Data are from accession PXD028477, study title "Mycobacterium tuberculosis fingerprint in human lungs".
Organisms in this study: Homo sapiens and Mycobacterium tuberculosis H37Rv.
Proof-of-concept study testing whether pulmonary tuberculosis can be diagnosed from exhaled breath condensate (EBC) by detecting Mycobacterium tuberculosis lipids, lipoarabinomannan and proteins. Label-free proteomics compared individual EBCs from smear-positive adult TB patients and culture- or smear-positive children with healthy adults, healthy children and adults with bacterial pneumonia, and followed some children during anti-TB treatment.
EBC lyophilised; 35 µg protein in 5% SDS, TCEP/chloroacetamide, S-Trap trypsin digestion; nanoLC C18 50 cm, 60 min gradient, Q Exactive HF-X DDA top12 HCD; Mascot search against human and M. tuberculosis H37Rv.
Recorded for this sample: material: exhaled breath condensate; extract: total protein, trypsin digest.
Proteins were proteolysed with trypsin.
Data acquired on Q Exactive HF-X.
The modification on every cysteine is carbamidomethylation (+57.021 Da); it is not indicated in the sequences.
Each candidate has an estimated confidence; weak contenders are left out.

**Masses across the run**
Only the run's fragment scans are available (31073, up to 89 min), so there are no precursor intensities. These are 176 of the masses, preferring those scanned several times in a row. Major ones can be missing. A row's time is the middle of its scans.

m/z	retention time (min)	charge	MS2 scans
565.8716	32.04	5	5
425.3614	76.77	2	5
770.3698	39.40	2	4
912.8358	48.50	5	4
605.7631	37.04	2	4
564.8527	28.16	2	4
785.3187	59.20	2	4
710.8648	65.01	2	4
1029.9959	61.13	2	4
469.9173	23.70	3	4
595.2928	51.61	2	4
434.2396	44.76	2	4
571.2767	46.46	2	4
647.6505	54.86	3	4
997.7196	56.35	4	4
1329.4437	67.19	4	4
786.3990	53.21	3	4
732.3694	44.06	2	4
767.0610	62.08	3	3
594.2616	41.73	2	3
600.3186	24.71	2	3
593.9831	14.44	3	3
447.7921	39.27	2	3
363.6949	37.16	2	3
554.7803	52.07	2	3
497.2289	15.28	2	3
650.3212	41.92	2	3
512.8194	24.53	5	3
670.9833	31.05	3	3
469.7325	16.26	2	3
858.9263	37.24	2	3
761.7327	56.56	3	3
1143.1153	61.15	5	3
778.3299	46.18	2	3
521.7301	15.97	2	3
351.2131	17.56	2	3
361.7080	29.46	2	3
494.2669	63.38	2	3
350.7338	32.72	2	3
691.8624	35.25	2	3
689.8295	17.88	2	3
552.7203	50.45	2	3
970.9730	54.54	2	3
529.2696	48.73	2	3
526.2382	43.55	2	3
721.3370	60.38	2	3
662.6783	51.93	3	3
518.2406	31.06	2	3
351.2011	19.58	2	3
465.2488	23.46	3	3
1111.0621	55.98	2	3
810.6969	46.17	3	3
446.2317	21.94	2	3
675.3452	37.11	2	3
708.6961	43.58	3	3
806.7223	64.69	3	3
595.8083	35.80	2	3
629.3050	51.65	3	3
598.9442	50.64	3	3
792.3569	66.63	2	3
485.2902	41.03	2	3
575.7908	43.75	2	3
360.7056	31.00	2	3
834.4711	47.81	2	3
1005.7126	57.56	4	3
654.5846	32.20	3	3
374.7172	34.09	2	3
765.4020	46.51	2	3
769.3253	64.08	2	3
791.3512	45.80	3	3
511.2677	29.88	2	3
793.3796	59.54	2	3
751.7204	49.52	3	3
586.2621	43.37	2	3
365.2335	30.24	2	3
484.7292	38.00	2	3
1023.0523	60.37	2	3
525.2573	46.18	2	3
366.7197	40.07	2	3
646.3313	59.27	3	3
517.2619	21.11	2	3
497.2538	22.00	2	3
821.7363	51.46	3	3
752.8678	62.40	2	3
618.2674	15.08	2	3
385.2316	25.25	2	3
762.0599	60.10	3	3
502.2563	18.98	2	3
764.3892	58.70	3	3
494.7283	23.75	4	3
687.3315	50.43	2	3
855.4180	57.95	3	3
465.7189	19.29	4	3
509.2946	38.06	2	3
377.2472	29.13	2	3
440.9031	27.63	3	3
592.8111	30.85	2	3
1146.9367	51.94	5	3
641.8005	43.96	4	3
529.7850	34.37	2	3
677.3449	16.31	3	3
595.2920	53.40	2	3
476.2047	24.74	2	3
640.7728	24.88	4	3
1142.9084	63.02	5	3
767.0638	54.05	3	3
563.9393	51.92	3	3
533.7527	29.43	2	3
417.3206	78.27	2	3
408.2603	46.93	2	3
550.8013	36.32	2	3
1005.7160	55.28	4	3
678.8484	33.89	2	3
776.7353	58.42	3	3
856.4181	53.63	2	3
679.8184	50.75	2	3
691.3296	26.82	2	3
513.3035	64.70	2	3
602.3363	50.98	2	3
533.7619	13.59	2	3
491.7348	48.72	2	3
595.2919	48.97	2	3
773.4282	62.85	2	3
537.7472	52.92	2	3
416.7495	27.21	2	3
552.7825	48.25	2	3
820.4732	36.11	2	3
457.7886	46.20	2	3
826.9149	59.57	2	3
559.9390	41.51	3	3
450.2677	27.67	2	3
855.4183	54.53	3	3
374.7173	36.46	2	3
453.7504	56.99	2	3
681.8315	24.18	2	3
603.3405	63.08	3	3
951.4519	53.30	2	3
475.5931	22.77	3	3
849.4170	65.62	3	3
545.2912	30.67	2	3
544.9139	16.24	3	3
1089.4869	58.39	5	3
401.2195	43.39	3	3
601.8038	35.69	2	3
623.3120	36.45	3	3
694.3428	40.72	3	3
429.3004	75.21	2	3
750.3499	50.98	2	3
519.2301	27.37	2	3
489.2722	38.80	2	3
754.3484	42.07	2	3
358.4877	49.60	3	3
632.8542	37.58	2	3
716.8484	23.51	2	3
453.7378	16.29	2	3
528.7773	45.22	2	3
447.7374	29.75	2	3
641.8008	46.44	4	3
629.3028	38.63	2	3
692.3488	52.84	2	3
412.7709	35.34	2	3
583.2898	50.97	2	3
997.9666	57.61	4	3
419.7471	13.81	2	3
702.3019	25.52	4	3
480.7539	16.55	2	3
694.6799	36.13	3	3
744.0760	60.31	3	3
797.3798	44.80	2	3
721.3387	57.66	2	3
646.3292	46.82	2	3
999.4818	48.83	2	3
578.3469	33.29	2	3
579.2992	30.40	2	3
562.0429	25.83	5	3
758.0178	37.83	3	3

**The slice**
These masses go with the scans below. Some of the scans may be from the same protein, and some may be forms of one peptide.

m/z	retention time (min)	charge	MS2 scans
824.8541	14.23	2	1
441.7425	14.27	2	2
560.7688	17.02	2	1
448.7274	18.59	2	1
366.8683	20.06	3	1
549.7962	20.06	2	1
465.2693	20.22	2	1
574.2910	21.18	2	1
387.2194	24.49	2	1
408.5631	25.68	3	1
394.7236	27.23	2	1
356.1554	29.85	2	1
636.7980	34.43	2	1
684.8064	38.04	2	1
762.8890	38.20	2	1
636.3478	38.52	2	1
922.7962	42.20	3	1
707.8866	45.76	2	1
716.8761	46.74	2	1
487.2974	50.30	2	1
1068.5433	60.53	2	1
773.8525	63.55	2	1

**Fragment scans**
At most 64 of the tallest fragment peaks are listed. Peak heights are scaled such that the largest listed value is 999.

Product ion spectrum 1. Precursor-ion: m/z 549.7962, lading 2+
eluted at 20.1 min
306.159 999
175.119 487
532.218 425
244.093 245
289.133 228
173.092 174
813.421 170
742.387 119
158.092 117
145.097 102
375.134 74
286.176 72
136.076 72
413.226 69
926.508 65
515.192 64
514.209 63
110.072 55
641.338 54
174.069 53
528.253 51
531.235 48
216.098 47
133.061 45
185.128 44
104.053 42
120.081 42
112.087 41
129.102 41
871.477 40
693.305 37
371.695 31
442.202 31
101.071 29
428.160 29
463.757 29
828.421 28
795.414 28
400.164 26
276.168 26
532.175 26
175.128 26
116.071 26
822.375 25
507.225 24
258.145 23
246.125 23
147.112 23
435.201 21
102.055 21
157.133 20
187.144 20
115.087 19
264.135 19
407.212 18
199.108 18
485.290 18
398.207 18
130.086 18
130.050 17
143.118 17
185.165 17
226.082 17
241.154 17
Best candidate: TALATLDHTR, 99%
Labelled peaks: y1 = 175.119, y2 = 276.168, y3 = 413.226, y4 = 528.253, y5 = 641.338, y6 = 742.387, y6^2+ = 371.695, y7 = 813.421, y7^2+ = 407.212, y8 = 926.508, y8^2+ = 463.757, b2 = 173.092, b3 = 286.176, y1-17 = 158.092, y7-18 = 795.414, y7-18^2+ = 398.207, a2 = 145.097, H immonium = 110.072, R-17 immonium = 112.087

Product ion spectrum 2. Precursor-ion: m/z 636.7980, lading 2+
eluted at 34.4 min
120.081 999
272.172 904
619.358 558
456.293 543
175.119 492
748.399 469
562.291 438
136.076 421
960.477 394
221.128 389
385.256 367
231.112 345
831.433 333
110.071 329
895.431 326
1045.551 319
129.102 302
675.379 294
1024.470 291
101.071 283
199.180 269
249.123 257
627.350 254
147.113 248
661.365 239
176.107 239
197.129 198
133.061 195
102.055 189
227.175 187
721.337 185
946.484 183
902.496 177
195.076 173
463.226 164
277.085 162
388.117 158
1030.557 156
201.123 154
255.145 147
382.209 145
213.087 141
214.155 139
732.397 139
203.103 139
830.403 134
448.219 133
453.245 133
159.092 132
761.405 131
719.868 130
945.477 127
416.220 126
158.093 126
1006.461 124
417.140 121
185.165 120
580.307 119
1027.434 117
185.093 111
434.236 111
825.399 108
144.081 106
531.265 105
Best candidate: FTEM(+15.99)EYAIPR, 99%
Labelled peaks: y1 = 175.119, y2 = 272.172, y3 = 385.256, y4 = 456.293, y5 = 619.358, y6 = 748.399, y7 = 895.431, y7^2+ = 448.219, y8 = 1024.470, b2 = 249.123, y1-17 = 158.093, y2-17 = 255.145, y7-64 = 831.433, y7-64^2+ = 416.220, y8-64 = 960.477, y8-18 = 1006.461, b2-18 = 231.112, a2 = 221.128, EM(+15.99) internal = 277.085, E immonium = 102.055, F immonium = 120.081, Y immonium = 136.076

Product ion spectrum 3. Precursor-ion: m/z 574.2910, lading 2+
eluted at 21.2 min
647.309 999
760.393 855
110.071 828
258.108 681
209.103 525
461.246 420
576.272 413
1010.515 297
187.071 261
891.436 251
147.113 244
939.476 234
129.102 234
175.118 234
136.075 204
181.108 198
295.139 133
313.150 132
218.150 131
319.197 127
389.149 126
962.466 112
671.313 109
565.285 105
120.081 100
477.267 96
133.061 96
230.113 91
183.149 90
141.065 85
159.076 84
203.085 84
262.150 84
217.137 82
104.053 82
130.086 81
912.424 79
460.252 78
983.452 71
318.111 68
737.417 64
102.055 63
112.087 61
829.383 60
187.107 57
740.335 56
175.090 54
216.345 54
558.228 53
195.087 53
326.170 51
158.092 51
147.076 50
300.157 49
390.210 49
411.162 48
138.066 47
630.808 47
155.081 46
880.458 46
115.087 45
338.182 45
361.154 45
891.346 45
Best candidate: HASDFLSATAK, 99%
Labelled peaks: y1 = 147.113, y2 = 218.150, y3 = 319.197, y5 = 477.267, y7 = 737.417, y9 = 939.476, y10 = 1010.515, b2 = 209.103, b4 = 411.162, b5 = 558.228, b6 = 671.313, b8 = 829.383, y1-18 = 129.102, y1-17 = 130.086, b7-18 = 740.335, b9-18 = 912.424, b10-18 = 983.452, a2 = 181.108, precursor-18^2+ = 565.285, H immonium = 110.071, F immonium = 120.081
Probable co-eluting peptide: ADAMLADAQSR [z=2] - y1 = 175.118, b2 = 187.071, b3 = 258.108, y2 = 262.150, b4 = 389.149, y3 = 390.210, y4 = 461.246, y5 = 576.272, y6 = 647.309, y7 = 760.393, y8 = 891.436, y9 = 962.466

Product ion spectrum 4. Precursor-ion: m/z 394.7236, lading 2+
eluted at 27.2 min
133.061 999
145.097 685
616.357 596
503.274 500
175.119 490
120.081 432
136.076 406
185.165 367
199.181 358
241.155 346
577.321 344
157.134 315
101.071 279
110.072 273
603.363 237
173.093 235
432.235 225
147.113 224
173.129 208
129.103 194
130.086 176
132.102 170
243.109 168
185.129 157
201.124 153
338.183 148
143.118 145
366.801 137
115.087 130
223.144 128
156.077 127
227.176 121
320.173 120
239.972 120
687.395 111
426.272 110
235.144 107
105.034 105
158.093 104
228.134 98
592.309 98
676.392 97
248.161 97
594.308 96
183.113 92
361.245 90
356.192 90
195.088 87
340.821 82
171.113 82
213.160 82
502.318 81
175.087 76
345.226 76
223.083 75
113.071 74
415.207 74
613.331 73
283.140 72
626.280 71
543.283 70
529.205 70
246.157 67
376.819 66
Best candidate: TAIAWAR, 99%
Labelled peaks: y1 = 175.119, y2 = 246.157, y3 = 432.235, y4 = 503.274, y5 = 616.357, y6 = 687.395, b2 = 173.093, y1-17 = 158.093, y3-17 = 415.207, a2 = 145.097

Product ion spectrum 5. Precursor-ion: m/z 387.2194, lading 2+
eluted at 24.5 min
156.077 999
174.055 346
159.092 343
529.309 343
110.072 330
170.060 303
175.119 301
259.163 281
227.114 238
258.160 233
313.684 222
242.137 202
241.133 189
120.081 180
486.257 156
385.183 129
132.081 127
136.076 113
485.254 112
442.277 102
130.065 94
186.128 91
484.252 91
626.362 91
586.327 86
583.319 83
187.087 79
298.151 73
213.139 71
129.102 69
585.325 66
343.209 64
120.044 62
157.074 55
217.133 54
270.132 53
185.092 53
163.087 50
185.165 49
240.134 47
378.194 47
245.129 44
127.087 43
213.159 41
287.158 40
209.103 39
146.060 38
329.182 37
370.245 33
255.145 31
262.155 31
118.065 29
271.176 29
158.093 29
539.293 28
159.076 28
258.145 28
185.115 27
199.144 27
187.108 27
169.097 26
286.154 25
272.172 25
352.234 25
Best candidate: FPSVAPR, 99%
Labelled peaks: y1 = 175.119, y2 = 272.172, y3 = 343.209, y4 = 442.277, y5 = 529.309, y6 = 626.362, y6^2+ = 313.684, b2 = 245.129, y1-17 = 158.093, y2-17 = 255.145, b5-18 = 484.252, a2 = 217.133, SVA-18 internal = 240.134, SVA internal = 258.145, F immonium = 120.081

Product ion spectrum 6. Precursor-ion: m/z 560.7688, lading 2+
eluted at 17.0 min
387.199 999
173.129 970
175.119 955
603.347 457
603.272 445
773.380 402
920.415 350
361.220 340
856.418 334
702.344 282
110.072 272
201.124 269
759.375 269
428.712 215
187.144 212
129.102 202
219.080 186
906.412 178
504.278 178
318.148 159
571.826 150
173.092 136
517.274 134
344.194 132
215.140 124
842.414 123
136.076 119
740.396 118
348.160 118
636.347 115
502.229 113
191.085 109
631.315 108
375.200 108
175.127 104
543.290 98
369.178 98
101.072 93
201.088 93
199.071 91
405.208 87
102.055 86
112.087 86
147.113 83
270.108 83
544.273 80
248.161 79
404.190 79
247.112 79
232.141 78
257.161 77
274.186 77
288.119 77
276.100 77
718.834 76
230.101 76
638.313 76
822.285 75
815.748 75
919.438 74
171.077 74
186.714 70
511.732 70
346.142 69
Best candidate: TVM(+15.99)AVTDPDR, 99%
Labelled peaks: y1 = 175.119, y3 = 387.199, y4 = 502.229, y5 = 603.272, y6 = 702.344, y7 = 773.380, y8 = 920.415, b2 = 201.124, b3 = 348.160, y8-64 = 856.418, a2 = 173.129, M(+15.99)A-28 internal = 191.085, M(+15.99)A internal = 219.080, VM(+15.99) internal = 247.112, VM(+15.99)A internal = 318.148, R-17 immonium = 112.087

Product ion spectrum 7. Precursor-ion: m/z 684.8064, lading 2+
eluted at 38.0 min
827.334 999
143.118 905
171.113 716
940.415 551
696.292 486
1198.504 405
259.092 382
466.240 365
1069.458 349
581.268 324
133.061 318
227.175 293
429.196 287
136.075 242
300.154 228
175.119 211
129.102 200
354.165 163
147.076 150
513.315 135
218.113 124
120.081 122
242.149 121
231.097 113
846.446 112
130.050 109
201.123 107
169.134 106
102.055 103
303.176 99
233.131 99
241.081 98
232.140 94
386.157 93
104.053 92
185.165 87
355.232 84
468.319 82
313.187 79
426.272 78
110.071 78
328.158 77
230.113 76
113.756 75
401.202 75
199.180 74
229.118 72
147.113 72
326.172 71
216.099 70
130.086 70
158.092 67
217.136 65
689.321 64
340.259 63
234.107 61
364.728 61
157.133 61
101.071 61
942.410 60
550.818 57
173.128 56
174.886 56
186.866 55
Best candidate: AVEEIMDDYAGR, 99%
Labelled peaks: y1 = 175.119, y2 = 232.140, y3 = 303.176, y4 = 466.240, y5 = 581.268, y6 = 696.292, y7 = 827.334, y8 = 940.415, y9 = 1069.458, y10 = 1198.504, b2 = 171.113, b3 = 300.154, b4 = 429.196, y1-17 = 158.092, a2 = 143.118, a4 = 401.202, VE-28 internal = 201.123, VE internal = 229.118, EE-28 internal = 231.097, EE-18 internal = 241.081, EE internal = 259.092, E immonium = 102.055, M immonium = 104.053, Y immonium = 136.075

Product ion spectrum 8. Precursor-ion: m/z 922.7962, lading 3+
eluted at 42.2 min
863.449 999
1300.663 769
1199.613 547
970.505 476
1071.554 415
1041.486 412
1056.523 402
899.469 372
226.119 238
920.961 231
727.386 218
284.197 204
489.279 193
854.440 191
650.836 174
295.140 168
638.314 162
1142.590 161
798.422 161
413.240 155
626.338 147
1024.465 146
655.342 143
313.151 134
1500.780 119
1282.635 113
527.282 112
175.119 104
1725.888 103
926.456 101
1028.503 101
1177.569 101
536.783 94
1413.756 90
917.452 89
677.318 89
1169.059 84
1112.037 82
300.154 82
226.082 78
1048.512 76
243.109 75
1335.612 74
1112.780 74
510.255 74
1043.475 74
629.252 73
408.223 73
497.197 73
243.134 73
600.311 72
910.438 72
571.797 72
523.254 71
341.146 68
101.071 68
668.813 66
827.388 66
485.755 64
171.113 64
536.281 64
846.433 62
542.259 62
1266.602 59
Best candidate: LGLENQGDVDPQSITGATATATHGTGVR, 99%
Labelled peaks: y1 = 175.119, y5 = 489.279, y6 = 626.338, y7 = 727.386, y8 = 798.422, y9 = 899.469, y10 = 970.505, y10^2+ = 485.755, y11 = 1071.554, y11^2+ = 536.281, y12 = 1142.590, y12^2+ = 571.797, y13 = 1199.613, y13^2+ = 600.311, y14 = 1300.663, y14^2+ = 650.836, y15 = 1413.756, y16 = 1500.780, y18 = 1725.888, y18^2+ = 863.449, y19^2+ = 920.961, y22^2+ = 1056.523, y24^2+ = 1177.569, b2 = 171.113, b3 = 284.197, b4 = 413.240, b5 = 527.282, b6 = 655.342, b8 = 827.388, b9 = 926.456, b10 = 1041.486, b12 = 1266.602, y18-18^2+ = 854.440, y23-17^2+ = 1112.037, y24-17^2+ = 1169.059, b5-17 = 510.255, b6-17 = 638.314, b10-17 = 1024.465, b13-18 = 1335.612, PQ internal = 226.119, NQ internal = 243.109, LE internal = 243.134, PQS-18 internal = 295.140, GLE internal = 300.154, PQS internal = 313.151, DPQ internal = 341.146, Q immonium = 101.071

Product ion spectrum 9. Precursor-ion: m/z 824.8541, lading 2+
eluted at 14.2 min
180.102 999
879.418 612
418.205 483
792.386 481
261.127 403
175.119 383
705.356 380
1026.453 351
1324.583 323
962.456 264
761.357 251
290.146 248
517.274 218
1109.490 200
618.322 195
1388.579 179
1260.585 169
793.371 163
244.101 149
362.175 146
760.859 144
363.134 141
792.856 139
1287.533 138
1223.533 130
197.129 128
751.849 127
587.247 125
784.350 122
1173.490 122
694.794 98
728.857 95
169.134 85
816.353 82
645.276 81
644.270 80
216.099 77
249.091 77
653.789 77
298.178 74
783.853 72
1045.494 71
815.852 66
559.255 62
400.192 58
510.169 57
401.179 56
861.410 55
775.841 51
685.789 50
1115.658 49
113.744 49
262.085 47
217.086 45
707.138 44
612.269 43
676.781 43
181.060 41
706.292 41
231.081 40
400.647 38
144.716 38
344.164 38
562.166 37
Best candidate: LM(+15.99)TNM(+31.99)MSSSTVQDR, 45%; else LM(+15.99)TNMM(+31.99)SSSTVQDR, 45%
Labelled peaks (first sequence): y1 = 175.119, y2 = 290.146, y3 = 418.205, y4 = 517.274, y5 = 618.322, y6 = 705.356, y7 = 792.386, y8 = 879.418, y10 = 1173.490, y10^2+ = 587.247, y11 = 1287.533, y11^2+ = 644.270, y12 = 1388.579, y12^2+ = 694.794, b2 = 261.127, b3 = 362.175, y3-18 = 400.192, y3-17 = 401.179, y8-18 = 861.410, y12-18^2+ = 685.789, b2-64 = 197.129, b3-64 = 298.178, b3-18 = 344.164, b6-64 = 706.292, precursor-64^2+ = 792.856, precursor-18^2+ = 815.852, TN internal = 216.099, M(+15.99)T-18 internal = 231.081, M(+15.99)T internal = 249.091, M(+15.99)TN internal = 363.134, TNM(+31.99)M internal = 510.169, precursor-18^2+ iso1 = 816.353

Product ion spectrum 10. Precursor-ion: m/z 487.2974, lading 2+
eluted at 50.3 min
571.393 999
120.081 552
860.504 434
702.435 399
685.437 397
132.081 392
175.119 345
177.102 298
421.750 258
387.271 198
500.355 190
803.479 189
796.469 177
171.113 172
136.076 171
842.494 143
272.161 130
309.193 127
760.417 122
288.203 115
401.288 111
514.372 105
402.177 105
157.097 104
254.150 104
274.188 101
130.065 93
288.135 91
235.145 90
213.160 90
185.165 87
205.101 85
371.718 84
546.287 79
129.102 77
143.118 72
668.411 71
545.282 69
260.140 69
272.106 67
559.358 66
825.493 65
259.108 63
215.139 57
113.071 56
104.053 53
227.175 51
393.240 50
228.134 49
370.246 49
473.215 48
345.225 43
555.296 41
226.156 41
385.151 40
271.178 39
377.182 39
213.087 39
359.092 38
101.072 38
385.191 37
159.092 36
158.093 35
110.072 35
Best candidate: LGTMGLILR, 99%
Labelled peaks: y1 = 175.119, y2 = 288.203, y3 = 401.288, y4 = 514.372, y5 = 571.393, y6 = 702.435, y7 = 803.479, y8 = 860.504, b2 = 171.113, b3 = 272.161, y1-17 = 158.093, y2-17 = 271.178, y7-18^2+ = 393.240, y8-18 = 842.494, y8-18^2+ = 421.750, b3-18 = 254.150, b4-18 = 385.191, b6-18 = 555.296, a2 = 143.118, LI internal = 227.175, M immonium = 104.053
Probable co-eluting peptide: TWNAVLLR [z=2] - b2 = 288.135, b3 = 402.177, b4 = 473.215, y4 = 500.355, y6 = 685.437

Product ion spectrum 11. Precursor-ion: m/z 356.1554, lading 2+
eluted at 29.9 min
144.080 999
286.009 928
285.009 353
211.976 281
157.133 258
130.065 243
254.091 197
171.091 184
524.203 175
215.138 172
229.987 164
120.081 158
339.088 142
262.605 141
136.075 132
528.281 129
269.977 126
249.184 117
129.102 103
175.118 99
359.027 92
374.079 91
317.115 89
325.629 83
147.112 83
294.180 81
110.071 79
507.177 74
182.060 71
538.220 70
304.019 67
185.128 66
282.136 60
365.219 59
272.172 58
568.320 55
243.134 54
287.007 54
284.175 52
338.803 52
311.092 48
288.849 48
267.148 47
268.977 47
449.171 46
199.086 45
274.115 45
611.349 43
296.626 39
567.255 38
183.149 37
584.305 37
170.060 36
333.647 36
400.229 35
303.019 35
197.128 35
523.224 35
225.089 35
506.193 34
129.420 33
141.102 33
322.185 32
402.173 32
Best candidate: no reliable match

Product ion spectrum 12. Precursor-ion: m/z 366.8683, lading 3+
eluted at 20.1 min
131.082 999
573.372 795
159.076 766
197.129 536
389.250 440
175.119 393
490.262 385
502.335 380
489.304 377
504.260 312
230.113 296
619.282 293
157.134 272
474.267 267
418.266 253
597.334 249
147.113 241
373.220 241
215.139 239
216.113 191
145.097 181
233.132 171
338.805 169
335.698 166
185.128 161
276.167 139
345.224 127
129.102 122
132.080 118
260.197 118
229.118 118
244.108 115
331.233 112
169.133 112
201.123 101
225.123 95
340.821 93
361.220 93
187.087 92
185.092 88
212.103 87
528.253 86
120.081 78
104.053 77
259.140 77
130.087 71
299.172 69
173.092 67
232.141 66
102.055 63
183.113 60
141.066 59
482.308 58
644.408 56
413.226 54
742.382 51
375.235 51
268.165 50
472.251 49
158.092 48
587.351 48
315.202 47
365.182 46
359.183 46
The same neutral mass as scan 1, in a different charge state and at about the same time. Recurring here: that scan's b2, y1, y2, y3, y4 and y6.
Best candidate: TALATLDHTR, 90%
Labelled peaks: y1 = 175.119, y2 = 276.167, y3 = 413.226, y4 = 528.253, y6 = 742.382, b2 = 173.092, y1-17 = 158.092, y2-17 = 259.140, b3-18 = 268.165, a2 = 145.097

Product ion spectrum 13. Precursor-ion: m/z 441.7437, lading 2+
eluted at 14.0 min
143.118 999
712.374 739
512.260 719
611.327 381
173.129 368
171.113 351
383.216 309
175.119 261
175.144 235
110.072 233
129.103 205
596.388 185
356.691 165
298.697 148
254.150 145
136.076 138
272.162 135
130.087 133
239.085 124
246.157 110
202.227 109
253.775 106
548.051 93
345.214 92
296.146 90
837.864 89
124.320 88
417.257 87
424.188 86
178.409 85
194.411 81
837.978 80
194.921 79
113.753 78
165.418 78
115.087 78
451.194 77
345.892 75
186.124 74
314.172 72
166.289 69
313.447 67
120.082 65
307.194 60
Best candidate: GITVEHAR, 99%
Labelled peaks: y1 = 175.119, y2 = 246.157, y3 = 383.216, y4 = 512.260, y5 = 611.327, y6 = 712.374, y6^2+ = 356.691, b2 = 171.113, b3 = 272.162, b3-18 = 254.150, a2 = 143.118, H immonium = 110.072

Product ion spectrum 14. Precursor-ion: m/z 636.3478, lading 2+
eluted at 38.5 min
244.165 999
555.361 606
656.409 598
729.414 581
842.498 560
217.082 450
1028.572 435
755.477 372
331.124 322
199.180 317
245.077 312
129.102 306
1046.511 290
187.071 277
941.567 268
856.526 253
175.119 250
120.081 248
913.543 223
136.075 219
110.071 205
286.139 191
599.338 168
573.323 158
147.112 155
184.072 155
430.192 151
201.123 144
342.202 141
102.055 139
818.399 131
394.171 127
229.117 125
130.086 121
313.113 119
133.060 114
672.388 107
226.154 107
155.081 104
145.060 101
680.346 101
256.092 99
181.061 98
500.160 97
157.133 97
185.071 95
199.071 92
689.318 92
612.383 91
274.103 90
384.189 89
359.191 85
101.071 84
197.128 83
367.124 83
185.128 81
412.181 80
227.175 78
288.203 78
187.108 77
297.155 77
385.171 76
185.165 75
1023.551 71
Best candidate: GSGEVIGVTIDPK, 99%
Labelled peaks: y1 = 147.112, y2 = 244.165, y3 = 359.191, y5 = 573.323, y6 = 672.388, y7 = 729.414, y8 = 842.498, y9 = 941.567, b2 = 145.060, b4 = 331.124, b5 = 430.192, y1-18 = 129.102, y1-17 = 130.086, y2-18 = 226.154, b3-18 = 184.072, b4-18 = 313.113, b5-18 = 412.181, SGE-18 internal = 256.092, SGE internal = 274.103, GEV internal = 286.139, EVI internal = 342.202, E immonium = 102.055

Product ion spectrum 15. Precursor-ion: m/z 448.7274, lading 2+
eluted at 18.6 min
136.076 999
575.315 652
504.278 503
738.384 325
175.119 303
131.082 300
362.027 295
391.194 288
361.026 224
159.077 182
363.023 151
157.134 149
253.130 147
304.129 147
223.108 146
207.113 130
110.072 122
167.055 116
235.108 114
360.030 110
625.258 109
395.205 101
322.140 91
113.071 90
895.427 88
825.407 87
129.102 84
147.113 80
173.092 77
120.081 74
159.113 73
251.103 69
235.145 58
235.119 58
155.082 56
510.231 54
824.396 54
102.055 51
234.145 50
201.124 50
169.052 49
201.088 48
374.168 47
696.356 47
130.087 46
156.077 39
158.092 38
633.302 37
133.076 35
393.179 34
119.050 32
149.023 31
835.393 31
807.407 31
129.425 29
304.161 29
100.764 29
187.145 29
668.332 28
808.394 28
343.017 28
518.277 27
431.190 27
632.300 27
Best candidate: ASYALSER, 99%
Labelled peaks: y1 = 175.119, y2 = 304.161, y3 = 391.194, y4 = 504.278, y5 = 575.315, y6 = 738.384, y7 = 825.407, b2 = 159.077, b3 = 322.140, b4 = 393.179, y1-17 = 158.092, y3-17 = 374.168, y7-18 = 807.407, b3-18 = 304.129, a2 = 131.082, LS internal = 201.124, YA-28 internal = 207.113, SY-28 internal = 223.108, YA internal = 235.108, SY internal = 251.103, E immonium = 102.055, Y immonium = 136.076

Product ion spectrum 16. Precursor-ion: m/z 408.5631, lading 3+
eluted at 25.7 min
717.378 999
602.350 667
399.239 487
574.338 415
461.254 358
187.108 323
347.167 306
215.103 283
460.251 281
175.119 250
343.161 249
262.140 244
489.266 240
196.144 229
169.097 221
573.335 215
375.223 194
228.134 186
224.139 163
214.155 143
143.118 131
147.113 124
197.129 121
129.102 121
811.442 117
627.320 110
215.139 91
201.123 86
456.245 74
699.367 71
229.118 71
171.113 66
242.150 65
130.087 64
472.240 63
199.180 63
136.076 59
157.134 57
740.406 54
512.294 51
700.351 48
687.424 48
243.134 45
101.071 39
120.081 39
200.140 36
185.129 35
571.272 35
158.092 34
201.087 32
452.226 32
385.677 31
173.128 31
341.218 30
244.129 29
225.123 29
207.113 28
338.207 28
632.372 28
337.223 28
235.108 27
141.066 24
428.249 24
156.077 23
Best candidate: IEAVAIDTVHR, 90%
Labelled peaks: y1 = 175.119, y4 = 512.294, y5 = 627.320, y6 = 740.406, y7 = 811.442, b2 = 243.134, y1-17 = 158.092, b2-18 = 225.123, a2 = 215.139
Probable co-eluting peptide: VDLNLDK [z=2] - y1 = 147.113, b2 = 215.103, y2 = 262.140, y3 = 375.223, y4 = 489.266, y5 = 602.350, y6 = 717.378

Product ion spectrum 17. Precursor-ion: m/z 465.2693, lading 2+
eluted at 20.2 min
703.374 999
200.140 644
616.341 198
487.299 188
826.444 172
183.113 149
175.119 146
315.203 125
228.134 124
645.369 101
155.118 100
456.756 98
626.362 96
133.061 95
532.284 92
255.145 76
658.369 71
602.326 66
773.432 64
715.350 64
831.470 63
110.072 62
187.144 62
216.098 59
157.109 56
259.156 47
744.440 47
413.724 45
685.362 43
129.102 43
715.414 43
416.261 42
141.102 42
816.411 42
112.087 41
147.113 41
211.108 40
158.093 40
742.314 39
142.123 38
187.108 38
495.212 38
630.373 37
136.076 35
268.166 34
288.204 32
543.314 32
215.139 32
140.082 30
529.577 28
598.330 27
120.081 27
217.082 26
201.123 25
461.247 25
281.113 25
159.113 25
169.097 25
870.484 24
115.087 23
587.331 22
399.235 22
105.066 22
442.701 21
Best candidate: RFPSVAPR, 90%
Labelled peaks: y1 = 175.119, y6 = 626.362, y7 = 773.432, b5 = 587.331, b6 = 658.369, y1-18 = 157.109, y1-17 = 158.093, y2-17 = 255.145, a6 = 630.373, precursor-17^2+ = 456.756, R-17 immonium = 112.087, F immonium = 120.081

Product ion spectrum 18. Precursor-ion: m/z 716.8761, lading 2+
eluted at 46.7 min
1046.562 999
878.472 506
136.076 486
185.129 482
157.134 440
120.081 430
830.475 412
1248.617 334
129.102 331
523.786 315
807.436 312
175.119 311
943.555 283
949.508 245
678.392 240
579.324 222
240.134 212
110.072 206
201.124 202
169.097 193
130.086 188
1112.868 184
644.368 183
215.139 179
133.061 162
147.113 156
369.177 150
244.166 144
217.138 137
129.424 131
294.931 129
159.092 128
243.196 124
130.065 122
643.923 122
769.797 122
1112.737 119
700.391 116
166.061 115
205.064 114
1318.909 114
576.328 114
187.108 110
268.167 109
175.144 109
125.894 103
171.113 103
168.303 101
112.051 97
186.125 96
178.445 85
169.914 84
Best candidate: ALSDPAAEVAVYAR, 99%
Labelled peaks: y1 = 175.119, y5 = 579.324, y6 = 678.392, y7 = 807.436, y8 = 878.472, y9 = 949.508, y10 = 1046.562, y10^2+ = 523.786, y12 = 1248.617, b2 = 185.129, b4-18 = 369.177, a2 = 157.134, a3 = 244.166, PA internal = 169.097, VA internal = 171.113, LS internal = 201.124, PAA internal = 240.134, Y immonium = 136.076

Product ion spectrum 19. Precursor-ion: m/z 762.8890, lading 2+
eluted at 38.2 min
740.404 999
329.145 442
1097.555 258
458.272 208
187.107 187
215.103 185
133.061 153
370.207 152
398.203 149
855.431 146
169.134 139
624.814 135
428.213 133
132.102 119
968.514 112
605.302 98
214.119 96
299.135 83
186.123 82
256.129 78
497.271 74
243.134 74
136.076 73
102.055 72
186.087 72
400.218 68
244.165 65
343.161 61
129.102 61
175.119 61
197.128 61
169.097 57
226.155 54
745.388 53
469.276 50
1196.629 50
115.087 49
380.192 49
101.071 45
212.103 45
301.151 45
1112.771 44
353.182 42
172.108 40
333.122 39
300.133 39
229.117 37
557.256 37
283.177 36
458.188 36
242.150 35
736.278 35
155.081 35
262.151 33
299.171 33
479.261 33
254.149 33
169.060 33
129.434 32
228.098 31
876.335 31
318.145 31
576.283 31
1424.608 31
Best candidate: DVNVELDPGQPVSR, 99%
Labelled peaks: y1 = 175.119, y2 = 262.151, y4 = 458.272, y7 = 740.404, y8 = 855.431, y9 = 968.514, y10 = 1097.555, y11 = 1196.629, b2 = 215.103, b3 = 329.145, b4 = 428.213, b5 = 557.256, a2 = 187.107, a3 = 301.151, a4 = 400.218, PG internal = 155.081, PV-28 internal = 169.134, GQ internal = 186.087, VN-28 internal = 186.123, PV internal = 197.128, VN internal = 214.119, VE internal = 229.117, EL internal = 243.134, NVE internal = 343.161, PGQP internal = 380.192, PGQPV internal = 479.261, Q immonium = 101.071, E immonium = 102.055

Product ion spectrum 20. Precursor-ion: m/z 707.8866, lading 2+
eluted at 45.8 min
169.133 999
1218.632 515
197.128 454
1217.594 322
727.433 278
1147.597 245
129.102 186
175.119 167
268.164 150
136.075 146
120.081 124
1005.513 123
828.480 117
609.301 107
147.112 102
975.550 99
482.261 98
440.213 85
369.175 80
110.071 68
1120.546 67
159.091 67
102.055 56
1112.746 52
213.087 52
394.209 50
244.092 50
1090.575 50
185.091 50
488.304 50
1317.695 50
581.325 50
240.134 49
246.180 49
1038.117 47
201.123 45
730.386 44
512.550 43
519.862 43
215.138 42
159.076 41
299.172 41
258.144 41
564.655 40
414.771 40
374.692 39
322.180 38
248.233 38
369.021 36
Best candidate: PVAGDFTPAAEIVK, 99%
Labelled peaks: y1 = 147.112, y2 = 246.180, y4 = 488.304, y7 = 727.433, y8 = 828.480, y9 = 975.550, y10 = 1090.575, y11 = 1147.597, y12 = 1218.632, y13 = 1317.695, b2 = 197.128, b3 = 268.164, b5 = 440.213, y1-18 = 129.102, a2 = 169.133, PAA internal = 240.134, AGD internal = 244.092, PAAE internal = 369.175, PAAEI internal = 482.261, PAAEIV internal = 581.325, E immonium = 102.055, F immonium = 120.081

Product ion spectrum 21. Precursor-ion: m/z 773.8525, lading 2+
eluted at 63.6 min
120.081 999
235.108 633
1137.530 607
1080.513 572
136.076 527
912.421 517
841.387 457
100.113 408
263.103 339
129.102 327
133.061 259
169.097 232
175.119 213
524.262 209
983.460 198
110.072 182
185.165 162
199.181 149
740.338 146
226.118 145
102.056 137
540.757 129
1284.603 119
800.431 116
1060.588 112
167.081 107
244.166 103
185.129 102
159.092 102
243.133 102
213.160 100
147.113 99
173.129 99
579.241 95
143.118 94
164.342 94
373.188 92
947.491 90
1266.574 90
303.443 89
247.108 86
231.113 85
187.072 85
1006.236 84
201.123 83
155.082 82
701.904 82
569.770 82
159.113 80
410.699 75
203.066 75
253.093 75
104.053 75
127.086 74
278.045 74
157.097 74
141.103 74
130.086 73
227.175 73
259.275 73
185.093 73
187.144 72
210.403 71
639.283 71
Best candidate: DFFGPAATTDWYR, 99%
Labelled peaks: y1 = 175.119, y3 = 524.262, y4 = 639.283, y5 = 740.338, y6 = 841.387, y7 = 912.421, y8 = 983.460, y9 = 1080.513, y9^2+ = 540.757, y10 = 1137.530, y11 = 1284.603, b2 = 263.103, a2 = 235.108, GP-28 internal = 127.086, PA-28 internal = 141.103, GP internal = 155.082, PA internal = 169.097, GPA internal = 226.118, FGPA internal = 373.188, F immonium = 120.081, Y immonium = 136.076, W immonium = 159.092

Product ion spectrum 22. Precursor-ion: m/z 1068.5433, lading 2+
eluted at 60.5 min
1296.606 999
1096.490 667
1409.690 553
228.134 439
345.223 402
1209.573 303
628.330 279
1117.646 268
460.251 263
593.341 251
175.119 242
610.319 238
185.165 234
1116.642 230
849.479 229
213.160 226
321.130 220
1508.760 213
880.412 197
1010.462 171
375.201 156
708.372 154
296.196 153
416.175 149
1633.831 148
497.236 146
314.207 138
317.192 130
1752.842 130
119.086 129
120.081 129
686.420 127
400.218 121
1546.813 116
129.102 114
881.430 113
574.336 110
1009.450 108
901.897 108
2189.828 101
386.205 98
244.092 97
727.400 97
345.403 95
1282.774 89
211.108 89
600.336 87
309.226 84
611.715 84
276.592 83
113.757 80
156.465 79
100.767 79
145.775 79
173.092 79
Best candidate: LVTAGGEVLSLSEGDDYLAAR, 99%
Labelled peaks: y1 = 175.119, y3 = 317.192, y5 = 593.341, y6 = 708.372, y8 = 880.412, y9 = 1009.450, y10 = 1096.490, y11 = 1209.573, y12 = 1296.606, y13 = 1409.690, y14 = 1508.760, b2 = 213.160, b3 = 314.207, b7 = 628.330, b8 = 727.400, b3-18 = 296.196, b7-18 = 610.319, a2 = 185.165, a7 = 600.336, TA internal = 173.092, GGE internal = 244.092

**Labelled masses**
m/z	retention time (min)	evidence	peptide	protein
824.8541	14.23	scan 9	LM(+15.99)TNM(+31.99)MSSSTVQDR (site uncertain)	Rv1771
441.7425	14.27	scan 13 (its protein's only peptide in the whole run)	GITVEHAR	pta (rests on one peptide)
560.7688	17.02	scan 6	TVM(+15.99)AVTDPDR	fadE25
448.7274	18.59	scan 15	ASYALSER	fadE25
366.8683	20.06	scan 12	TALATLDHTR	fadE25
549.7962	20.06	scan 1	TALATLDHTR	fadE25
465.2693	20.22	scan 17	RFPSVAPR	Rv1771
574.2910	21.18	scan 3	HASDFLSATAK	lipC
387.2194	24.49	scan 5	FPSVAPR	Rv1771
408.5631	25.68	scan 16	IEAVAIDTVHR	Probable conserved membrane protein (O53650)
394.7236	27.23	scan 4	TAIAWAR	lipC
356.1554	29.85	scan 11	unknown	-
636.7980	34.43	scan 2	FTEM(+15.99)EYAIPR	Rv1771
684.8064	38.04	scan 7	AVEEIMDDYAGR	Rv1771
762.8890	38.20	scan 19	DVNVELDPGQPVSR	hsp
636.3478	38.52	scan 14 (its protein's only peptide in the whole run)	GSGEVIGVTIDPK	Rv3716c (rests on one peptide)
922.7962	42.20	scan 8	LGLENQGDVDPQSITGATATATHGTGVR	Rv1771
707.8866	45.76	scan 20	PVAGDFTPAAEIVK	hsp
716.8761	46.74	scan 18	ALSDPAAEVAVYAR	espG5
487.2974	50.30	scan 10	LGTMGLILR	fadE25
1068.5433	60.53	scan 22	LVTAGGEVLSLSEGDDYLAAR	Rv1771
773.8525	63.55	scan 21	DFFGPAATTDWYR	hsp

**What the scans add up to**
- Scans 1, 6, 10, 12 and 15: 4 peptides of Probable acyl-CoA dehydrogenase FadE25 (fadE25, P9WQG1, Mycobacterium tuberculosis). These scans cover residues 102-110, 130-137, 176-185 and 243-252 of its 389 residues.
- Scans 2, 5, 7, 8, 9, 17 and 22: 7 peptides of L-gulono-1,4-lactone dehydrogenase (Rv1771, P9WIT3, Mycobacterium tuberculosis). These scans cover residues 100-127, 140-160, 259-266, 270-283, 296-305 and 369-380 of its 428 residues.
- Scans 3 and 4: 2 peptides of Esterase LipC (lipC, P96402, Mycobacterium tuberculosis). These scans cover residues 60-70 and 212-218 of its 403 residues.
- Scans 19, 20 and 21: 3 peptides of Heat shock protein Hsp (Heat-stress-induced ribosome-binding protein A) (hsp, O53673, Mycobacterium tuberculosis). These scans cover residues 23-49 and 68-81 of its 159 residues.